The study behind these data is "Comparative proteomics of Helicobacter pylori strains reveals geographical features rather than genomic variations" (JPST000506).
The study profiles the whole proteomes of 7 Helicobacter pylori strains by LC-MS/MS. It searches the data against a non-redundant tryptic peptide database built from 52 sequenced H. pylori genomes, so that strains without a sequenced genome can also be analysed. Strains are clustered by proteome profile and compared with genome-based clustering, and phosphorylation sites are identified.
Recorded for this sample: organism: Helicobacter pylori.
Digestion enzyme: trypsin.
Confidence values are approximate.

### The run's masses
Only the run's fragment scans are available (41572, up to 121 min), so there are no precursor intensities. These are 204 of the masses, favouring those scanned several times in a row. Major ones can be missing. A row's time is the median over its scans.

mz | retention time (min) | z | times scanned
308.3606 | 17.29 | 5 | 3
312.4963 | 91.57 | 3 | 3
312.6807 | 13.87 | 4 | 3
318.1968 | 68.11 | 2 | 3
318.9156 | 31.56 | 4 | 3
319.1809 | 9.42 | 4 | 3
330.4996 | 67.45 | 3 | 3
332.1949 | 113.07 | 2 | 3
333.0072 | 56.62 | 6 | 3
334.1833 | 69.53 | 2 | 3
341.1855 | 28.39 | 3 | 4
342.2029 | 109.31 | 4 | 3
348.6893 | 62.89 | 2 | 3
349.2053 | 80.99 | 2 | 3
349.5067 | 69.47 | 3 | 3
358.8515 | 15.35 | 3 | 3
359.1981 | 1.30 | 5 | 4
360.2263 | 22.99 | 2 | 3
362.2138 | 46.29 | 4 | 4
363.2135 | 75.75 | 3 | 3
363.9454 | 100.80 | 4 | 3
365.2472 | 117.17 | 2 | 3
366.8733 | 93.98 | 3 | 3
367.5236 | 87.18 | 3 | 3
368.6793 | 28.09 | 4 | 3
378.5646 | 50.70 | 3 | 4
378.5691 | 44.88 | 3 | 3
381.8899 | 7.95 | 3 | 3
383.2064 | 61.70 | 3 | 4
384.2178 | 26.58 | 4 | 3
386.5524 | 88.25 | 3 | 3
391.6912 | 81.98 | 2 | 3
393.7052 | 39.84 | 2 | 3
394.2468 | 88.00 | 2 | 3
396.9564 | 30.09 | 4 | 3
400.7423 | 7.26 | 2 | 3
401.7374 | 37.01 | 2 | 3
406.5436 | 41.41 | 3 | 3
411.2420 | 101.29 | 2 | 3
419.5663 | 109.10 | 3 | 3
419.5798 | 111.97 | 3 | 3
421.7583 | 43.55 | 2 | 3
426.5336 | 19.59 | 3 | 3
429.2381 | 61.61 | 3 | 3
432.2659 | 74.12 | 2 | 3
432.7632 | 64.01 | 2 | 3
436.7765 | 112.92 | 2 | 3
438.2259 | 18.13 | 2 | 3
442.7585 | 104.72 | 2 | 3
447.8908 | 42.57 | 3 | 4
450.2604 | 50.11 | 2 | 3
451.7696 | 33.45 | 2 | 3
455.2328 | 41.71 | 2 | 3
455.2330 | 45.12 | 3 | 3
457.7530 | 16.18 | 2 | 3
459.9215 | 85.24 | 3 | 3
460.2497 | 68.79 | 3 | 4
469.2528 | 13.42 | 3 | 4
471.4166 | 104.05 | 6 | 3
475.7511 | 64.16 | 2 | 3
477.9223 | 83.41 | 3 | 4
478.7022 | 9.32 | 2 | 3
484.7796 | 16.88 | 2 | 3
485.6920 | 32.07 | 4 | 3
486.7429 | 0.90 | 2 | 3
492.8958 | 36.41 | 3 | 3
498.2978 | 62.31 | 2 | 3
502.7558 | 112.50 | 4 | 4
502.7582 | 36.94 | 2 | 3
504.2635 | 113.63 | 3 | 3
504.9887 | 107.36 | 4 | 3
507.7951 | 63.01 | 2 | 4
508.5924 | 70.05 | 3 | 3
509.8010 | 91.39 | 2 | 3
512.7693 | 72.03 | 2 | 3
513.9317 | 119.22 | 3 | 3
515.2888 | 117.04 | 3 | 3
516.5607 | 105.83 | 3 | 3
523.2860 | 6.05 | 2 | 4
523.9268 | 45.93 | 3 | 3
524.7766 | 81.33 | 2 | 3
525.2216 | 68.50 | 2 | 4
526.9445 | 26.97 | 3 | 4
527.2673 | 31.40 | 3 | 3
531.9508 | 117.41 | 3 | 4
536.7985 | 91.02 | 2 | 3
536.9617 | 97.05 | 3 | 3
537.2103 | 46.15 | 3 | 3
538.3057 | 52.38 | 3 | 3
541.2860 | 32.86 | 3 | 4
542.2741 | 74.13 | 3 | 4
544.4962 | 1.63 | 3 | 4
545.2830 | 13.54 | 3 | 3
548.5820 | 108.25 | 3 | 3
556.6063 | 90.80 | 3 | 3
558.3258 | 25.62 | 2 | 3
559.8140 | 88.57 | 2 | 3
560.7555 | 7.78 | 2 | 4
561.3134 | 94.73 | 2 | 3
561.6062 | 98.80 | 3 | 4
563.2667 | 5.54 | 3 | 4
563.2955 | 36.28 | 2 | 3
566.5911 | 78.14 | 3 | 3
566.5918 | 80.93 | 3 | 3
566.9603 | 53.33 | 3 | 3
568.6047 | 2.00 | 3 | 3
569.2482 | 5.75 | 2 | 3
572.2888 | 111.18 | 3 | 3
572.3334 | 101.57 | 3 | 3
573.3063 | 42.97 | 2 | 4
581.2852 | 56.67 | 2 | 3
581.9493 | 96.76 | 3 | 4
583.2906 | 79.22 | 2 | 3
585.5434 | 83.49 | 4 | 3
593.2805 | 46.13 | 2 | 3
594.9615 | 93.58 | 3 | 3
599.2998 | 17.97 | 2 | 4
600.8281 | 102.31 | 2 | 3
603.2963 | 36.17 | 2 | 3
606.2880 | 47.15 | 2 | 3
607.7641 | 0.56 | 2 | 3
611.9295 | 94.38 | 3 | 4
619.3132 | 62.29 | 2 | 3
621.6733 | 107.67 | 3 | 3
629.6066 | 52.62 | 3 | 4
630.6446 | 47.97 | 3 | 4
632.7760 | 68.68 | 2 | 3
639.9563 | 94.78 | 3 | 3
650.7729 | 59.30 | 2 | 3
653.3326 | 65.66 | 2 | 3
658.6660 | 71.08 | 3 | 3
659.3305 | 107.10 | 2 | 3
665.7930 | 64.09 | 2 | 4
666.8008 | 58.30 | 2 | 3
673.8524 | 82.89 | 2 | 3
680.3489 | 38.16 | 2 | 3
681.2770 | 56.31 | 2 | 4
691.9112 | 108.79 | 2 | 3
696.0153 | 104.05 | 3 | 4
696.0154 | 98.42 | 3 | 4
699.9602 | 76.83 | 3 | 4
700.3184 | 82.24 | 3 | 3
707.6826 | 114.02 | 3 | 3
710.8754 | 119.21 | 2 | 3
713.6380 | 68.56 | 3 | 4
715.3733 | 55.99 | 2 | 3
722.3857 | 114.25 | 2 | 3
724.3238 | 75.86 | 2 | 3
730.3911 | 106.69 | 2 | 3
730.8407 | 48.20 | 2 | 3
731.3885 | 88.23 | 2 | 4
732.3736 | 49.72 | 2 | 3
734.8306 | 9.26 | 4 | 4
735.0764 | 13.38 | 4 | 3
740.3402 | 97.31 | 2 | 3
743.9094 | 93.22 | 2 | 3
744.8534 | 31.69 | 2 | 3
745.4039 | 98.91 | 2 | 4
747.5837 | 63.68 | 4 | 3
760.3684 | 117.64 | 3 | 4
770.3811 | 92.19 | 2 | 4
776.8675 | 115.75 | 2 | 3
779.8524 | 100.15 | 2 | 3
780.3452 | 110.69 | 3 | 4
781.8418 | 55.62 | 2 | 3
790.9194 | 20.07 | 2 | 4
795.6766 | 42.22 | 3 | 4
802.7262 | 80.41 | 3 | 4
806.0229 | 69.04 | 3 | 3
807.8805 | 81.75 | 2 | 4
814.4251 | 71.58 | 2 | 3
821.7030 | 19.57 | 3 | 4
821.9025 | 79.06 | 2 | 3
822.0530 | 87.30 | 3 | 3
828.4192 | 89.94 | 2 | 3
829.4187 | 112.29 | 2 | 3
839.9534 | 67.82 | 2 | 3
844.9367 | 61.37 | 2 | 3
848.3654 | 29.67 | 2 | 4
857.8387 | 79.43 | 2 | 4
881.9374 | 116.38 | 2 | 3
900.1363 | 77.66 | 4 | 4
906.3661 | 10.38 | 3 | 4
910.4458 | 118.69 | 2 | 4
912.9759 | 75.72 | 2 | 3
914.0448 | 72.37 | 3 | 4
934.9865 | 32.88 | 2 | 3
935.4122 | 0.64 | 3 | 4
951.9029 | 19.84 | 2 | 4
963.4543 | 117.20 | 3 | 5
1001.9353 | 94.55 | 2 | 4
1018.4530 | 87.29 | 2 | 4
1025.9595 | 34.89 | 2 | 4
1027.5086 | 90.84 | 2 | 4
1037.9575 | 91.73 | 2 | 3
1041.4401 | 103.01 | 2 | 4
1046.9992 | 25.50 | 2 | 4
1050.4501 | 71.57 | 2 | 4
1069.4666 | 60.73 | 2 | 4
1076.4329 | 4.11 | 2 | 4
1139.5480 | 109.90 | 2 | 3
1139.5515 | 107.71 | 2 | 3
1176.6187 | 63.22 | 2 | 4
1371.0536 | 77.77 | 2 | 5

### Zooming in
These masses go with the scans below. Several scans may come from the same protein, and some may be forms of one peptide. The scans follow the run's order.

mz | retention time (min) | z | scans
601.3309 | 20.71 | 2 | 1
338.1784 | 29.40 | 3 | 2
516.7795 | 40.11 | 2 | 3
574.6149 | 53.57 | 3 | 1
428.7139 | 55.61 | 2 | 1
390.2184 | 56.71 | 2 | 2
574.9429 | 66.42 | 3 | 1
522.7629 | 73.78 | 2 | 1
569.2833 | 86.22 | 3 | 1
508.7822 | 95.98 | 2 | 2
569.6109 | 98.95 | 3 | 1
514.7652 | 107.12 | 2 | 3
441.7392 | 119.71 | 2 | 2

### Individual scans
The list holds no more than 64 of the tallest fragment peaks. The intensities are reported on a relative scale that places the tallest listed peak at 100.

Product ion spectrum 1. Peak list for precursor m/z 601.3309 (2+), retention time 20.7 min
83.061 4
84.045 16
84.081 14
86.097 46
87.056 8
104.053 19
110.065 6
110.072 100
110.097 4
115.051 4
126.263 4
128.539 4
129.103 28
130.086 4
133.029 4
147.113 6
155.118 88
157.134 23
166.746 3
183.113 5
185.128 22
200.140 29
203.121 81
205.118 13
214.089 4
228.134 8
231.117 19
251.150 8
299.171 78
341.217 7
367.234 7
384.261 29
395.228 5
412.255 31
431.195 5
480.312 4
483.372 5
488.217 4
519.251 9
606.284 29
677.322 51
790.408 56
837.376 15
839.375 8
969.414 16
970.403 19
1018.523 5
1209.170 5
Fragment annotation: 147.113 [y1], 519.251 [y5], 606.284 [y6], 677.322 [y7], 790.408 [y8], 185.128 [b2], 299.171 [b3], 412.255 [b4], 129.103 [y1-18], 130.086 [y1-17], 395.228 [b4-17], 157.134 [a2], 384.261 [a4], 341.217 [int NII], 84.081 [imm. K-17], 86.097 [imm. L/I], 87.056 [imm. N]
Best match: IANIIASSGNNK
Est. probability: 99%

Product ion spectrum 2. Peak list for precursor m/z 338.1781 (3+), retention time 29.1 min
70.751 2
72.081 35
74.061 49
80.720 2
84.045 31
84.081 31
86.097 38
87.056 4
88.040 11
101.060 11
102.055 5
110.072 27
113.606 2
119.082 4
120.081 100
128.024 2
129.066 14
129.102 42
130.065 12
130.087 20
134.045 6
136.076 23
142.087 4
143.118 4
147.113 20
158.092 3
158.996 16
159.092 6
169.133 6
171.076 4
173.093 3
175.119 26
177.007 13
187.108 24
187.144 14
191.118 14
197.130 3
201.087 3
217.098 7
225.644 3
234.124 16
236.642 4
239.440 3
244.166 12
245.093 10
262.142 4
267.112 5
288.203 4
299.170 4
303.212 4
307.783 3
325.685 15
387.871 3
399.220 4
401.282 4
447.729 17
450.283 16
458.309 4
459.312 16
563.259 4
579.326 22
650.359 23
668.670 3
Fragment annotation: 175.119 [y1], 303.212 [y2], 450.283 [y3], 225.644 [y3^2], 579.326 [y4], 650.359 [y5], 325.685 [y5^2], 399.220 [y6^2], 158.092 [y1-17], 447.729 [y7-17^2], 74.061 [a1], 84.045 [imm. E-18], 84.081 [imm. K-17], 87.056 [imm. N], 102.055 [imm. E], 120.081 [imm. F]
Best match: TNFAEFKR
Est. probability: 99%

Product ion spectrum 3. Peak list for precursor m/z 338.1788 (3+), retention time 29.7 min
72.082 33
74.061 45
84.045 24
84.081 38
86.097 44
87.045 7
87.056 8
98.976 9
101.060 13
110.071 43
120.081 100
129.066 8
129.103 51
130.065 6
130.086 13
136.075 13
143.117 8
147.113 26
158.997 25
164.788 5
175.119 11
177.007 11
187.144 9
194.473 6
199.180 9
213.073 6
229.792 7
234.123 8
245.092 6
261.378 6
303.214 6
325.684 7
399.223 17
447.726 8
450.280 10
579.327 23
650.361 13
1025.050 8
The same precursor as scan 2. The peaks in common include scan 2's y1, y2, y3, y4, y5, y5^2 and y6^2.
Fragment annotation: 175.119 [y1], 303.214 [y2], 450.280 [y3], 579.327 [y4], 650.361 [y5], 325.684 [y5^2], 399.223 [y6^2], 447.726 [y7-17^2], 74.061 [a1], 84.045 [imm. E-18], 84.081 [imm. K-17], 87.056 [imm. N], 120.081 [imm. F]
Best match: TNFAEFKR
Est. probability: 99%

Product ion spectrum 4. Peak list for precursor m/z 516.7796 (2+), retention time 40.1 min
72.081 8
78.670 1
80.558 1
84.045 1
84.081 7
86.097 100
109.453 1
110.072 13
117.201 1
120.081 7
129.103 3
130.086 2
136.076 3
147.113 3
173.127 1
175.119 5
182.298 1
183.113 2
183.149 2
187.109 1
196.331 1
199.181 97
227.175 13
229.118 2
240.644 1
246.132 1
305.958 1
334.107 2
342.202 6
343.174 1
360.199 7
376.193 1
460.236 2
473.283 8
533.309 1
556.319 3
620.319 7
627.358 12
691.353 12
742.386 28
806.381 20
Fragment annotation: 175.119 [y1], 360.199 [y3], 473.283 [y4], 620.319 [y5], 691.353 [y6], 806.381 [y7], 460.236 [y8^2], 227.175 [b2], 342.202 [b3], 343.174 [y3-17], 556.319 [y5-64], 627.358 [y6-64], 742.386 [y7-64], 199.181 [a2], 229.118 [int ID], 334.107 [int DAM(+15.99)], 86.097 [imm. L/I]
Best match: LIDAM(+15.99)INAR
Est. probability: 99%

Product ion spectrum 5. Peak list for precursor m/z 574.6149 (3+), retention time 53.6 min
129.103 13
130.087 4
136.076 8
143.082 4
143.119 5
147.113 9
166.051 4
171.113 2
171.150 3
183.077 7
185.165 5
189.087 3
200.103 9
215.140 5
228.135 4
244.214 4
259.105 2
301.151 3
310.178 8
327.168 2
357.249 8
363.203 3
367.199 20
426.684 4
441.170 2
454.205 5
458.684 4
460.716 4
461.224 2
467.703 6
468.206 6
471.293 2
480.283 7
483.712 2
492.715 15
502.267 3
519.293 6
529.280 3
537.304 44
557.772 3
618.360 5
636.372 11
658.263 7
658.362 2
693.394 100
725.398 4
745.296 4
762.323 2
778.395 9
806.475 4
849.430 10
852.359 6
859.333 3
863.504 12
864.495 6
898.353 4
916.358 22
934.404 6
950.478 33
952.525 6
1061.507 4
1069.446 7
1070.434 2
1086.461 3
Fragment annotation: 147.113 [y1], 310.178 [y2], 367.199 [y3], 480.283 [y4], 537.304 [y5], 636.372 [y6], 693.394 [y7], 806.475 [y8], 863.504 [y9], 189.087 [b2], 454.205 [b4], 658.263 [b6], 745.296 [b7], 859.333 [b8], 916.358 [b9], 458.684 [b9^2], 1086.461 [b11], 129.103 [y1-18], 130.087 [y1-17], 852.359 [b9-64], 898.353 [b9-18], 1069.446 [b11-17], 143.119 [int GL-28], 171.113 [int GL], 228.135 [int GLG], 259.105 [int SNG], 136.076 [imm. Y]
Best match: STQHGM(+15.99)SNGLGVGIGYK
Est. probability: 50%
Other contenders: STQHGM(+15.99)SNGLGVGLGYK, probability 50%
Another precursor seems to contribute: AQTAC(+57.02)FNPIK (2+, m/z 575.29): 200.103 [b2], 301.151 [b3], 357.249 [y3], 471.293 [y4], 618.360 [y5], 778.395 [y6], 849.430 [y7], 950.478 [y8]

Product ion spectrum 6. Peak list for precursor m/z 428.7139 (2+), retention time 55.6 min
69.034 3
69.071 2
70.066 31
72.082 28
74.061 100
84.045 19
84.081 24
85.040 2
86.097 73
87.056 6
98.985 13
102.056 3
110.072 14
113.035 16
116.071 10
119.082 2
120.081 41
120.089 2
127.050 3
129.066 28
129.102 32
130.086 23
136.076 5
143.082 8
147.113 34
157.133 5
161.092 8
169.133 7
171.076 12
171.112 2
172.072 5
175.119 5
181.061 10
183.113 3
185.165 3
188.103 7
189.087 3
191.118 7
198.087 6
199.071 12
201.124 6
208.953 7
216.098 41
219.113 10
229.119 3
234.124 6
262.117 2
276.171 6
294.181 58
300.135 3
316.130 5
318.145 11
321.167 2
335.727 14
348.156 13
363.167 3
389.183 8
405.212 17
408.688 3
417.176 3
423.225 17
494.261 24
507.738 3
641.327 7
Compared with scan 2, this peptide measures about 156.10 Da lighter. Shifted by that mass, divided by the ion's charge: scan 2's y2 to 147.113 (y1 here), y3 to 294.181 (y2 here), y4 to 423.225 (y3 here), y5 to 494.261 (y4 here), y6^2 to 321.167 (y5^2 here).
Fragment annotation: 147.113 [y1], 294.181 [y2], 423.225 [y3], 494.261 [y4], 641.327 [y5], 321.167 [y5^2], 216.098 [b2], 363.167 [b3], 129.102 [y1-18], 130.086 [y1-17], 276.171 [y2-18], 405.212 [y3-18], 198.087 [b2-18], 199.071 [b2-17], 417.176 [b4-17], 74.061 [a1], 188.103 [a2], 191.118 [int FA-28], 219.113 [int FA], 234.124 [int NF-28], 262.117 [int NF], 348.156 [int FAE], 84.045 [imm. E-18], 84.081 [imm. K-17], 87.056 [imm. N], 102.056 [imm. E], 120.081 [imm. F]
Best match: TNFAEFK
Est. probability: 99%

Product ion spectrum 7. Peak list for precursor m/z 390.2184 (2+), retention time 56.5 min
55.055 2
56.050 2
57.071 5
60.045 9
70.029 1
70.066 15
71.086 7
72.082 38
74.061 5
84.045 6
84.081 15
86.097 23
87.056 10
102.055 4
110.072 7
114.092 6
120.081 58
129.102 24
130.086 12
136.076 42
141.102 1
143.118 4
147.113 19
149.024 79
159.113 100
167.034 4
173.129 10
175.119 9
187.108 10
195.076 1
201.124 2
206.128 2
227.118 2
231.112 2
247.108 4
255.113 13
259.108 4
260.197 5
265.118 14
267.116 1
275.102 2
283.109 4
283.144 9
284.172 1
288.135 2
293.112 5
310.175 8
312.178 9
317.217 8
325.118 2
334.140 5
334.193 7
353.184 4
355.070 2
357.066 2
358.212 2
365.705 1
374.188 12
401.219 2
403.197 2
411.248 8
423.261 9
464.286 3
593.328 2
Fragment annotation: 147.113 [y1], 260.197 [y2], 317.217 [y3], 464.286 [y4], 593.328 [y5], 187.108 [b2], 129.102 [y1-18], 130.086 [y1-17], 60.045 [a1], 159.113 [a2], 334.140 [int EFG], 72.082 [imm. V], 84.045 [imm. E-18], 84.081 [imm. K-17], 86.097 [imm. L/I], 102.055 [imm. E], 120.081 [imm. F]
Best match: SVEFGIK
Est. probability: 98%

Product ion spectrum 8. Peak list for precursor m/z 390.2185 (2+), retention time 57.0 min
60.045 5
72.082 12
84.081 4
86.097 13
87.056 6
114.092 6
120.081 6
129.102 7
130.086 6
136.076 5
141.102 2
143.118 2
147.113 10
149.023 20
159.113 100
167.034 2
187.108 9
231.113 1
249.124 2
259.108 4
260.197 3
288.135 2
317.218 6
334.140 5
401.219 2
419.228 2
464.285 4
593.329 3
The same precursor as scan 7. The peaks in common include scan 7's b2, y1, y2, y3, y4 and y5.
Fragment annotation: 147.113 [y1], 260.197 [y2], 317.218 [y3], 464.285 [y4], 593.329 [y5], 187.108 [b2], 129.102 [y1-18], 130.086 [y1-17], 60.045 [a1], 159.113 [a2], 334.140 [int EFG], 72.082 [imm. V], 84.081 [imm. K-17], 86.097 [imm. L/I], 120.081 [imm. F]
Best match: SVEFGIK
Est. probability: 99%

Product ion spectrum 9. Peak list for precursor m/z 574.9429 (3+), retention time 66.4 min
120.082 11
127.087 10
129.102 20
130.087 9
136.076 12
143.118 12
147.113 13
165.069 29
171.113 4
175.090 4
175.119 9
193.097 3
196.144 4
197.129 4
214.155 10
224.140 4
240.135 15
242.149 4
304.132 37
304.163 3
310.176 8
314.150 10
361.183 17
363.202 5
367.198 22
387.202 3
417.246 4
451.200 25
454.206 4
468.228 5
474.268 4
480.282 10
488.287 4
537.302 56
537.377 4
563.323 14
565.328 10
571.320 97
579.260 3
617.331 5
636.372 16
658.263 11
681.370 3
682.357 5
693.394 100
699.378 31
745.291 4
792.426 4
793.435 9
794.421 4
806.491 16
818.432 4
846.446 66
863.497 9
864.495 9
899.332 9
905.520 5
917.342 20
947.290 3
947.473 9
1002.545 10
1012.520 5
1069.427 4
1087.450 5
Fragment annotation: 147.113 [y1], 310.176 [y2], 367.198 [y3], 480.282 [y4], 537.302 [y5], 636.372 [y6], 693.394 [y7], 863.497 [y9], 454.206 [b4], 658.263 [b6], 745.291 [b7], 917.342 [b9], 1087.450 [b11], 129.102 [y1-18], 130.087 [y1-17], 899.332 [b9-18], 136.076 [imm. Y], 864.495 [y9 13C]
Best match: STQHGM(+15.99)SN(+0.98)GLGVGIGYK
Est. probability: 90%

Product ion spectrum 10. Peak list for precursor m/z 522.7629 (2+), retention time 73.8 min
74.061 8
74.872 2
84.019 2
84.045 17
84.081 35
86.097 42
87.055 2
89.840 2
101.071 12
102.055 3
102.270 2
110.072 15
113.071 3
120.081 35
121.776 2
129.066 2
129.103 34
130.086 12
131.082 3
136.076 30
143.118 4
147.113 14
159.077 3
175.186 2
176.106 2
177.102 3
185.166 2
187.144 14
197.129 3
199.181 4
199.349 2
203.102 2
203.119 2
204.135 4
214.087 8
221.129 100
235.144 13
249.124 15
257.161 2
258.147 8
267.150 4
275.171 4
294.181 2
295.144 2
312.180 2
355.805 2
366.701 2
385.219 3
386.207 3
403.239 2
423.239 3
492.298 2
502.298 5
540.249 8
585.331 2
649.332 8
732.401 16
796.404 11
Fragment annotation: 147.113 [y1], 275.171 [y2], 502.298 [y4], 649.332 [y5], 796.404 [y6], 249.124 [b2], 129.103 [y1-18], 130.086 [y1-17], 257.161 [y2-18], 258.147 [y2-17], 385.219 [y3-18], 386.207 [y3-17], 585.331 [y5-64], 732.401 [y6-64], 74.061 [a1], 221.129 [a2], 267.150 [int FF-28], 295.144 [int FF], 84.045 [imm. Q-17], 84.081 [imm. K-17], 101.071 [imm. Q], 120.081 [imm. F]
Best match: TFFM(+15.99)VQQK
Est. probability: 99%

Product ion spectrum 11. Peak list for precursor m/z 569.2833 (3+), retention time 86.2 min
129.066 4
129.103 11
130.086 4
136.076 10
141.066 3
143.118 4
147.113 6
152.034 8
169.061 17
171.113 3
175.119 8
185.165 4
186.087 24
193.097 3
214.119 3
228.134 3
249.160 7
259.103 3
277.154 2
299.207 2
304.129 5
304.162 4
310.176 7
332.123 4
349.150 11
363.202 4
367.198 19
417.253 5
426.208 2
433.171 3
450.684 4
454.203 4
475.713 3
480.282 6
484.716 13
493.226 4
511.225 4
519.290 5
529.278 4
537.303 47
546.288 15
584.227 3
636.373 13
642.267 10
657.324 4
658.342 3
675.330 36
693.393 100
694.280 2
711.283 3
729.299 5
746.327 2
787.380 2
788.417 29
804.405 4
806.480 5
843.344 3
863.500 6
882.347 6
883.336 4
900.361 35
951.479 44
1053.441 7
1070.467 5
Fragment annotation: 147.113 [y1], 310.176 [y2], 367.198 [y3], 480.282 [y4], 537.303 [y5], 636.373 [y6], 693.393 [y7], 806.480 [y8], 863.500 [y9], 454.203 [b4], 511.225 [b5], 642.267 [b6], 729.299 [b7], 843.344 [b8], 900.361 [b9], 450.684 [b9^2], 1070.467 [b11], 129.103 [y1-18], 130.086 [y1-17], 711.283 [b7-18], 882.347 [b9-18], 883.336 [b9-17], 1053.441 [b11-17], 426.208 [a4], 143.118 [int GL-28], 171.113 [int GL], 214.119 [int GVG], 228.134 [int GLG], 259.103 [int SNG], 136.076 [imm. Y]
Best match: STQHGMSNGLGVGIGYK
Est. probability: 50%
Other contenders: STQHGMSNGLGVGLGYK, probability 50%
Another precursor seems to contribute: GQYLEEIER (2+, m/z 568.78): 175.119 [y1], 186.087 [b2], 304.162 [y2], 349.150 [b3], 546.288 [y4], 675.330 [y5], 788.417 [y6], 951.479 [y7]

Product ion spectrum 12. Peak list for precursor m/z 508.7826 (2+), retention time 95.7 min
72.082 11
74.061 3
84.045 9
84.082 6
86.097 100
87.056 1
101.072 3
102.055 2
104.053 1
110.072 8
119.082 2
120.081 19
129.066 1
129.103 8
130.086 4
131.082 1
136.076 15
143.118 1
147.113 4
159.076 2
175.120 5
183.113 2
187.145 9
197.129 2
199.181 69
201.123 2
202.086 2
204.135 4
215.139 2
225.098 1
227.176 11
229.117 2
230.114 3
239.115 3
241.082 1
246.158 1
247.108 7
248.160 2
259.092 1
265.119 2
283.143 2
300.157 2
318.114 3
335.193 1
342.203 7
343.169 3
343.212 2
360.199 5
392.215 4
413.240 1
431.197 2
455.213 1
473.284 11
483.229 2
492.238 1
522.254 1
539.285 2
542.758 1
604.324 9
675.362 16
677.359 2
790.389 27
Against scan 4, this peptide measures about 15.99 Da lighter. Recurring here: that scan's b2, b3, y1, y3 and y4. Moved by the same mass: that scan's y5 to 604.324, y6 to 675.362, y7 to 790.389.
Fragment annotation: 175.120 [y1], 246.158 [y2], 360.199 [y3], 473.284 [y4], 604.324 [y5], 675.362 [y6], 790.389 [y7], 227.176 [b2], 342.203 [b3], 413.240 [b4], 343.169 [y3-17], 199.181 [a2], 201.123 [int ID-28], 229.117 [int ID], 300.157 [int IDA], 318.114 [int DAM], 431.197 [int IDAM], 86.097 [imm. L/I], 87.056 [imm. N], 104.053 [imm. M]
Best match: LIDAMINAR
Est. probability: 99%

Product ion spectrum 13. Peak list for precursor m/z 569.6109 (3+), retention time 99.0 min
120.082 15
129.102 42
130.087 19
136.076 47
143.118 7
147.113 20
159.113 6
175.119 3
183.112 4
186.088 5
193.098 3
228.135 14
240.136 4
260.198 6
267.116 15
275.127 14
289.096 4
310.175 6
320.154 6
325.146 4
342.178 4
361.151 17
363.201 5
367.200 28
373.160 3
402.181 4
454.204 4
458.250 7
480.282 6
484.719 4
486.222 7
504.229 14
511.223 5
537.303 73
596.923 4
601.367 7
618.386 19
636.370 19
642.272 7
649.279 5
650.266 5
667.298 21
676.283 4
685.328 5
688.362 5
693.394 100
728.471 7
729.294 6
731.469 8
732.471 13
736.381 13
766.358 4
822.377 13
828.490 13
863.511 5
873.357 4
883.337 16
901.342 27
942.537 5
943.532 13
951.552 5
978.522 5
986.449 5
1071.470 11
Fragment annotation: 147.113 [y1], 310.175 [y2], 367.200 [y3], 480.282 [y4], 537.303 [y5], 636.370 [y6], 693.394 [y7], 863.511 [y9], 978.522 [y10], 454.204 [b4], 511.223 [b5], 642.272 [b6], 729.294 [b7], 901.342 [b9], 1071.470 [b11], 129.102 [y1-18], 130.087 [y1-17], 883.337 [b9-18], 873.357 [a9], 228.135 [int GLG], 136.076 [imm. Y]
Best match: STQHGMSN(+0.98)GLGVGIGYK
Est. probability: 50%
Other contenders: STQHGMSN(+0.98)GLGVGLGYK, probability 50%

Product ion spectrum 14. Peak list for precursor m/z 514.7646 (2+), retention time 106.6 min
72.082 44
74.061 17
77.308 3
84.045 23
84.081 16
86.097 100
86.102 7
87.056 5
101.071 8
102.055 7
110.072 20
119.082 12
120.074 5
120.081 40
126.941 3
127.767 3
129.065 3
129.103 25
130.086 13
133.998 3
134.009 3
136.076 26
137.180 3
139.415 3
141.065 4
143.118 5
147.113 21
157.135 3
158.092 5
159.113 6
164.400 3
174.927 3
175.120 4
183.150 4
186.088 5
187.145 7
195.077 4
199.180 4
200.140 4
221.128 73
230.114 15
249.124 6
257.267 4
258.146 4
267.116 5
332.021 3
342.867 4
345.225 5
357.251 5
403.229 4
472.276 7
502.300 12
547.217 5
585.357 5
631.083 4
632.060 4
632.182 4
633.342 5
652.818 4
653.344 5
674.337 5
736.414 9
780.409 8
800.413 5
Relative to scan 10, this peptide measures about 16.00 Da lighter. The peaks in common include that scan's b2, y1 and y4. Shifted by that mass: that scan's y5 to 633.342, y6 to 780.409.
Fragment annotation: 147.113 [y1], 403.229 [y3], 502.300 [y4], 633.342 [y5], 780.409 [y6], 249.124 [b2], 129.103 [y1-18], 130.086 [y1-17], 258.146 [y2-17], 74.061 [a1], 221.128 [a2], 72.082 [imm. V], 84.045 [imm. Q-17], 84.081 [imm. K-17], 101.071 [imm. Q], 120.081 [imm. F]
Best match: TFFMVQQK
Est. probability: 99%

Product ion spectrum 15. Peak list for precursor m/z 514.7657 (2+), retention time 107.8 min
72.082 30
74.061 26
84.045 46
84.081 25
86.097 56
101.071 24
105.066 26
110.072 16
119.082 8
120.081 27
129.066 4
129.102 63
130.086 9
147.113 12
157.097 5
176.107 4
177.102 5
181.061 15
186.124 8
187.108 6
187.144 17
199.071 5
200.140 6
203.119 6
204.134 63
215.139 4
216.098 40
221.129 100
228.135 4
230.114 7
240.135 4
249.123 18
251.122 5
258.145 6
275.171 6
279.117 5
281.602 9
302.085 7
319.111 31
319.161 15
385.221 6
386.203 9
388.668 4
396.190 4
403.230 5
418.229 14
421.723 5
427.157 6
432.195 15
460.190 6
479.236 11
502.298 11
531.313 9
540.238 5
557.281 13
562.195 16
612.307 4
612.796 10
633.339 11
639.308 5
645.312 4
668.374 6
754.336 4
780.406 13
The same precursor as scan 14. Recurring here: scan 14's b2, y1, y3, y4, y5 and y6.
Fragment annotation: 147.113 [y1], 275.171 [y2], 403.230 [y3], 502.298 [y4], 633.339 [y5], 780.406 [y6], 249.123 [b2], 396.190 [b3], 129.102 [y1-18], 130.086 [y1-17], 258.145 [y2-17], 385.221 [y3-18], 386.203 [y3-17], 74.061 [a1], 221.129 [a2], 72.082 [imm. V], 84.045 [imm. Q-17], 84.081 [imm. K-17], 101.071 [imm. Q], 120.081 [imm. F]
Best match: TFFMVQQK
Est. probability: 99%

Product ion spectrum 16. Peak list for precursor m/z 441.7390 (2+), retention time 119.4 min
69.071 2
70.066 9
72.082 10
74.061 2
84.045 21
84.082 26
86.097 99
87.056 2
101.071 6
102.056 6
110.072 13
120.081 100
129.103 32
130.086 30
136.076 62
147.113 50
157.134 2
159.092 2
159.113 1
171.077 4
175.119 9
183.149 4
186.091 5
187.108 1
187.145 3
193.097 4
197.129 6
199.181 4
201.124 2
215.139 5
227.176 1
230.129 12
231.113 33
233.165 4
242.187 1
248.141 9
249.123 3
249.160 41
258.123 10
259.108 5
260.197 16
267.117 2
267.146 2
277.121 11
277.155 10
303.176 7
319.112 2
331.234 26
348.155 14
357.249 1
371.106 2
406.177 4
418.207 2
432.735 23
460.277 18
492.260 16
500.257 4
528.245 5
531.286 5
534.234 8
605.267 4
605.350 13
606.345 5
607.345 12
Fragment annotation: 147.113 [y1], 260.197 [y2], 331.234 [y3], 460.277 [y4], 607.345 [y5], 129.103 [y1-18], 130.086 [y1-17], 242.187 [y2-18], 258.123 [b2-18], 259.108 [b2-17], 406.177 [b3-17], 534.234 [b4-18], 605.267 [b5-18], 101.071 [a1], 248.141 [a2], 432.735 [parent-18^2], 249.123 [int FE-28], 277.121 [int FE], 348.155 [int FEA], 84.045 [imm. E-18], 84.082 [imm. K-17], 86.097 [imm. L/I], 102.056 [imm. E], 120.081 [imm. F]
Best match: QFFEALK
Est. probability: 99%

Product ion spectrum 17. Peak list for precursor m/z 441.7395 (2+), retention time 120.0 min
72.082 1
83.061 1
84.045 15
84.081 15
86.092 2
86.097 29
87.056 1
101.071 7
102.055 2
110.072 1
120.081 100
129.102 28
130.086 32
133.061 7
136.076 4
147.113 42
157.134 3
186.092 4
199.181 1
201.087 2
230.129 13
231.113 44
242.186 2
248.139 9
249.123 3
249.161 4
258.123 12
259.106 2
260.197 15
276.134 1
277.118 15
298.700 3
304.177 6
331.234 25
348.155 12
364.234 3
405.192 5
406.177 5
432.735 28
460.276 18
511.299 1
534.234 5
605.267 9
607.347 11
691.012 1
Same precursor as scan 16. Shared peaks include scan 16's y1, y2, y3, y4 and y5.
Fragment annotation: 147.113 [y1], 260.197 [y2], 331.234 [y3], 460.276 [y4], 607.347 [y5], 304.177 [y5^2], 276.134 [b2], 129.102 [y1-18], 130.086 [y1-17], 242.186 [y2-18], 258.123 [b2-18], 259.106 [b2-17], 405.192 [b3-18], 406.177 [b3-17], 534.234 [b4-18], 605.267 [b5-18], 101.071 [a1], 248.139 [a2], 432.735 [parent-18^2], 201.087 [int EA], 249.123 [int FE-28], 277.118 [int FE], 348.155 [int FEA], 84.045 [imm. E-18], 84.081 [imm. K-17], 86.097 [imm. L/I], 102.055 [imm. E], 120.081 [imm. F]
Best match: QFFEALK
Est. probability: 99%

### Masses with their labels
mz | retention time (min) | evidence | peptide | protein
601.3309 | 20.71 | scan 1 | IANIIASSGNNK | mp26
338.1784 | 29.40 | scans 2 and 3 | TNFAEFKR | mp26
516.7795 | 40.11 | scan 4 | LIDAM(+15.99)INAR | mp26
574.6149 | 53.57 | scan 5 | STQHGM(+15.99)SNGLGVGIGYK (I or L uncertain) | mp26
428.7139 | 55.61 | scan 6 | TNFAEFK | mp26
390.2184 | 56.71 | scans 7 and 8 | SVEFGIK | mp26
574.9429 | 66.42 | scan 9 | STQHGM(+15.99)SN(+0.98)GLGVGIGYK | mp26
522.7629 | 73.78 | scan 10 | TFFM(+15.99)VQQK | mp26
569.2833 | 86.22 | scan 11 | STQHGMSNGLGVGIGYK (I or L uncertain) | mp26
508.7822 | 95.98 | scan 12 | LIDAMINAR | mp26
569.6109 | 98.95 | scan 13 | STQHGMSN(+0.98)GLGVGIGYK (I or L uncertain) | mp26
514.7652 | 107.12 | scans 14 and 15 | TFFMVQQK | mp26
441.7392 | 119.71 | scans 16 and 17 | QFFEALK | mp26

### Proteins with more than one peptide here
- Scans 1, 2, 3, 4, 5, 6, 7, 8, 9, 10, 11, 12, 13, 14, 15, 16 and 17: 8 peptides of Outer membrane protein (mp26, A0A7G1HS70). These scans cover residues 855-866, 874-880, 1005-1021, 1048-1064, 1170-1177 and 1192-1198 of its 1230 residues.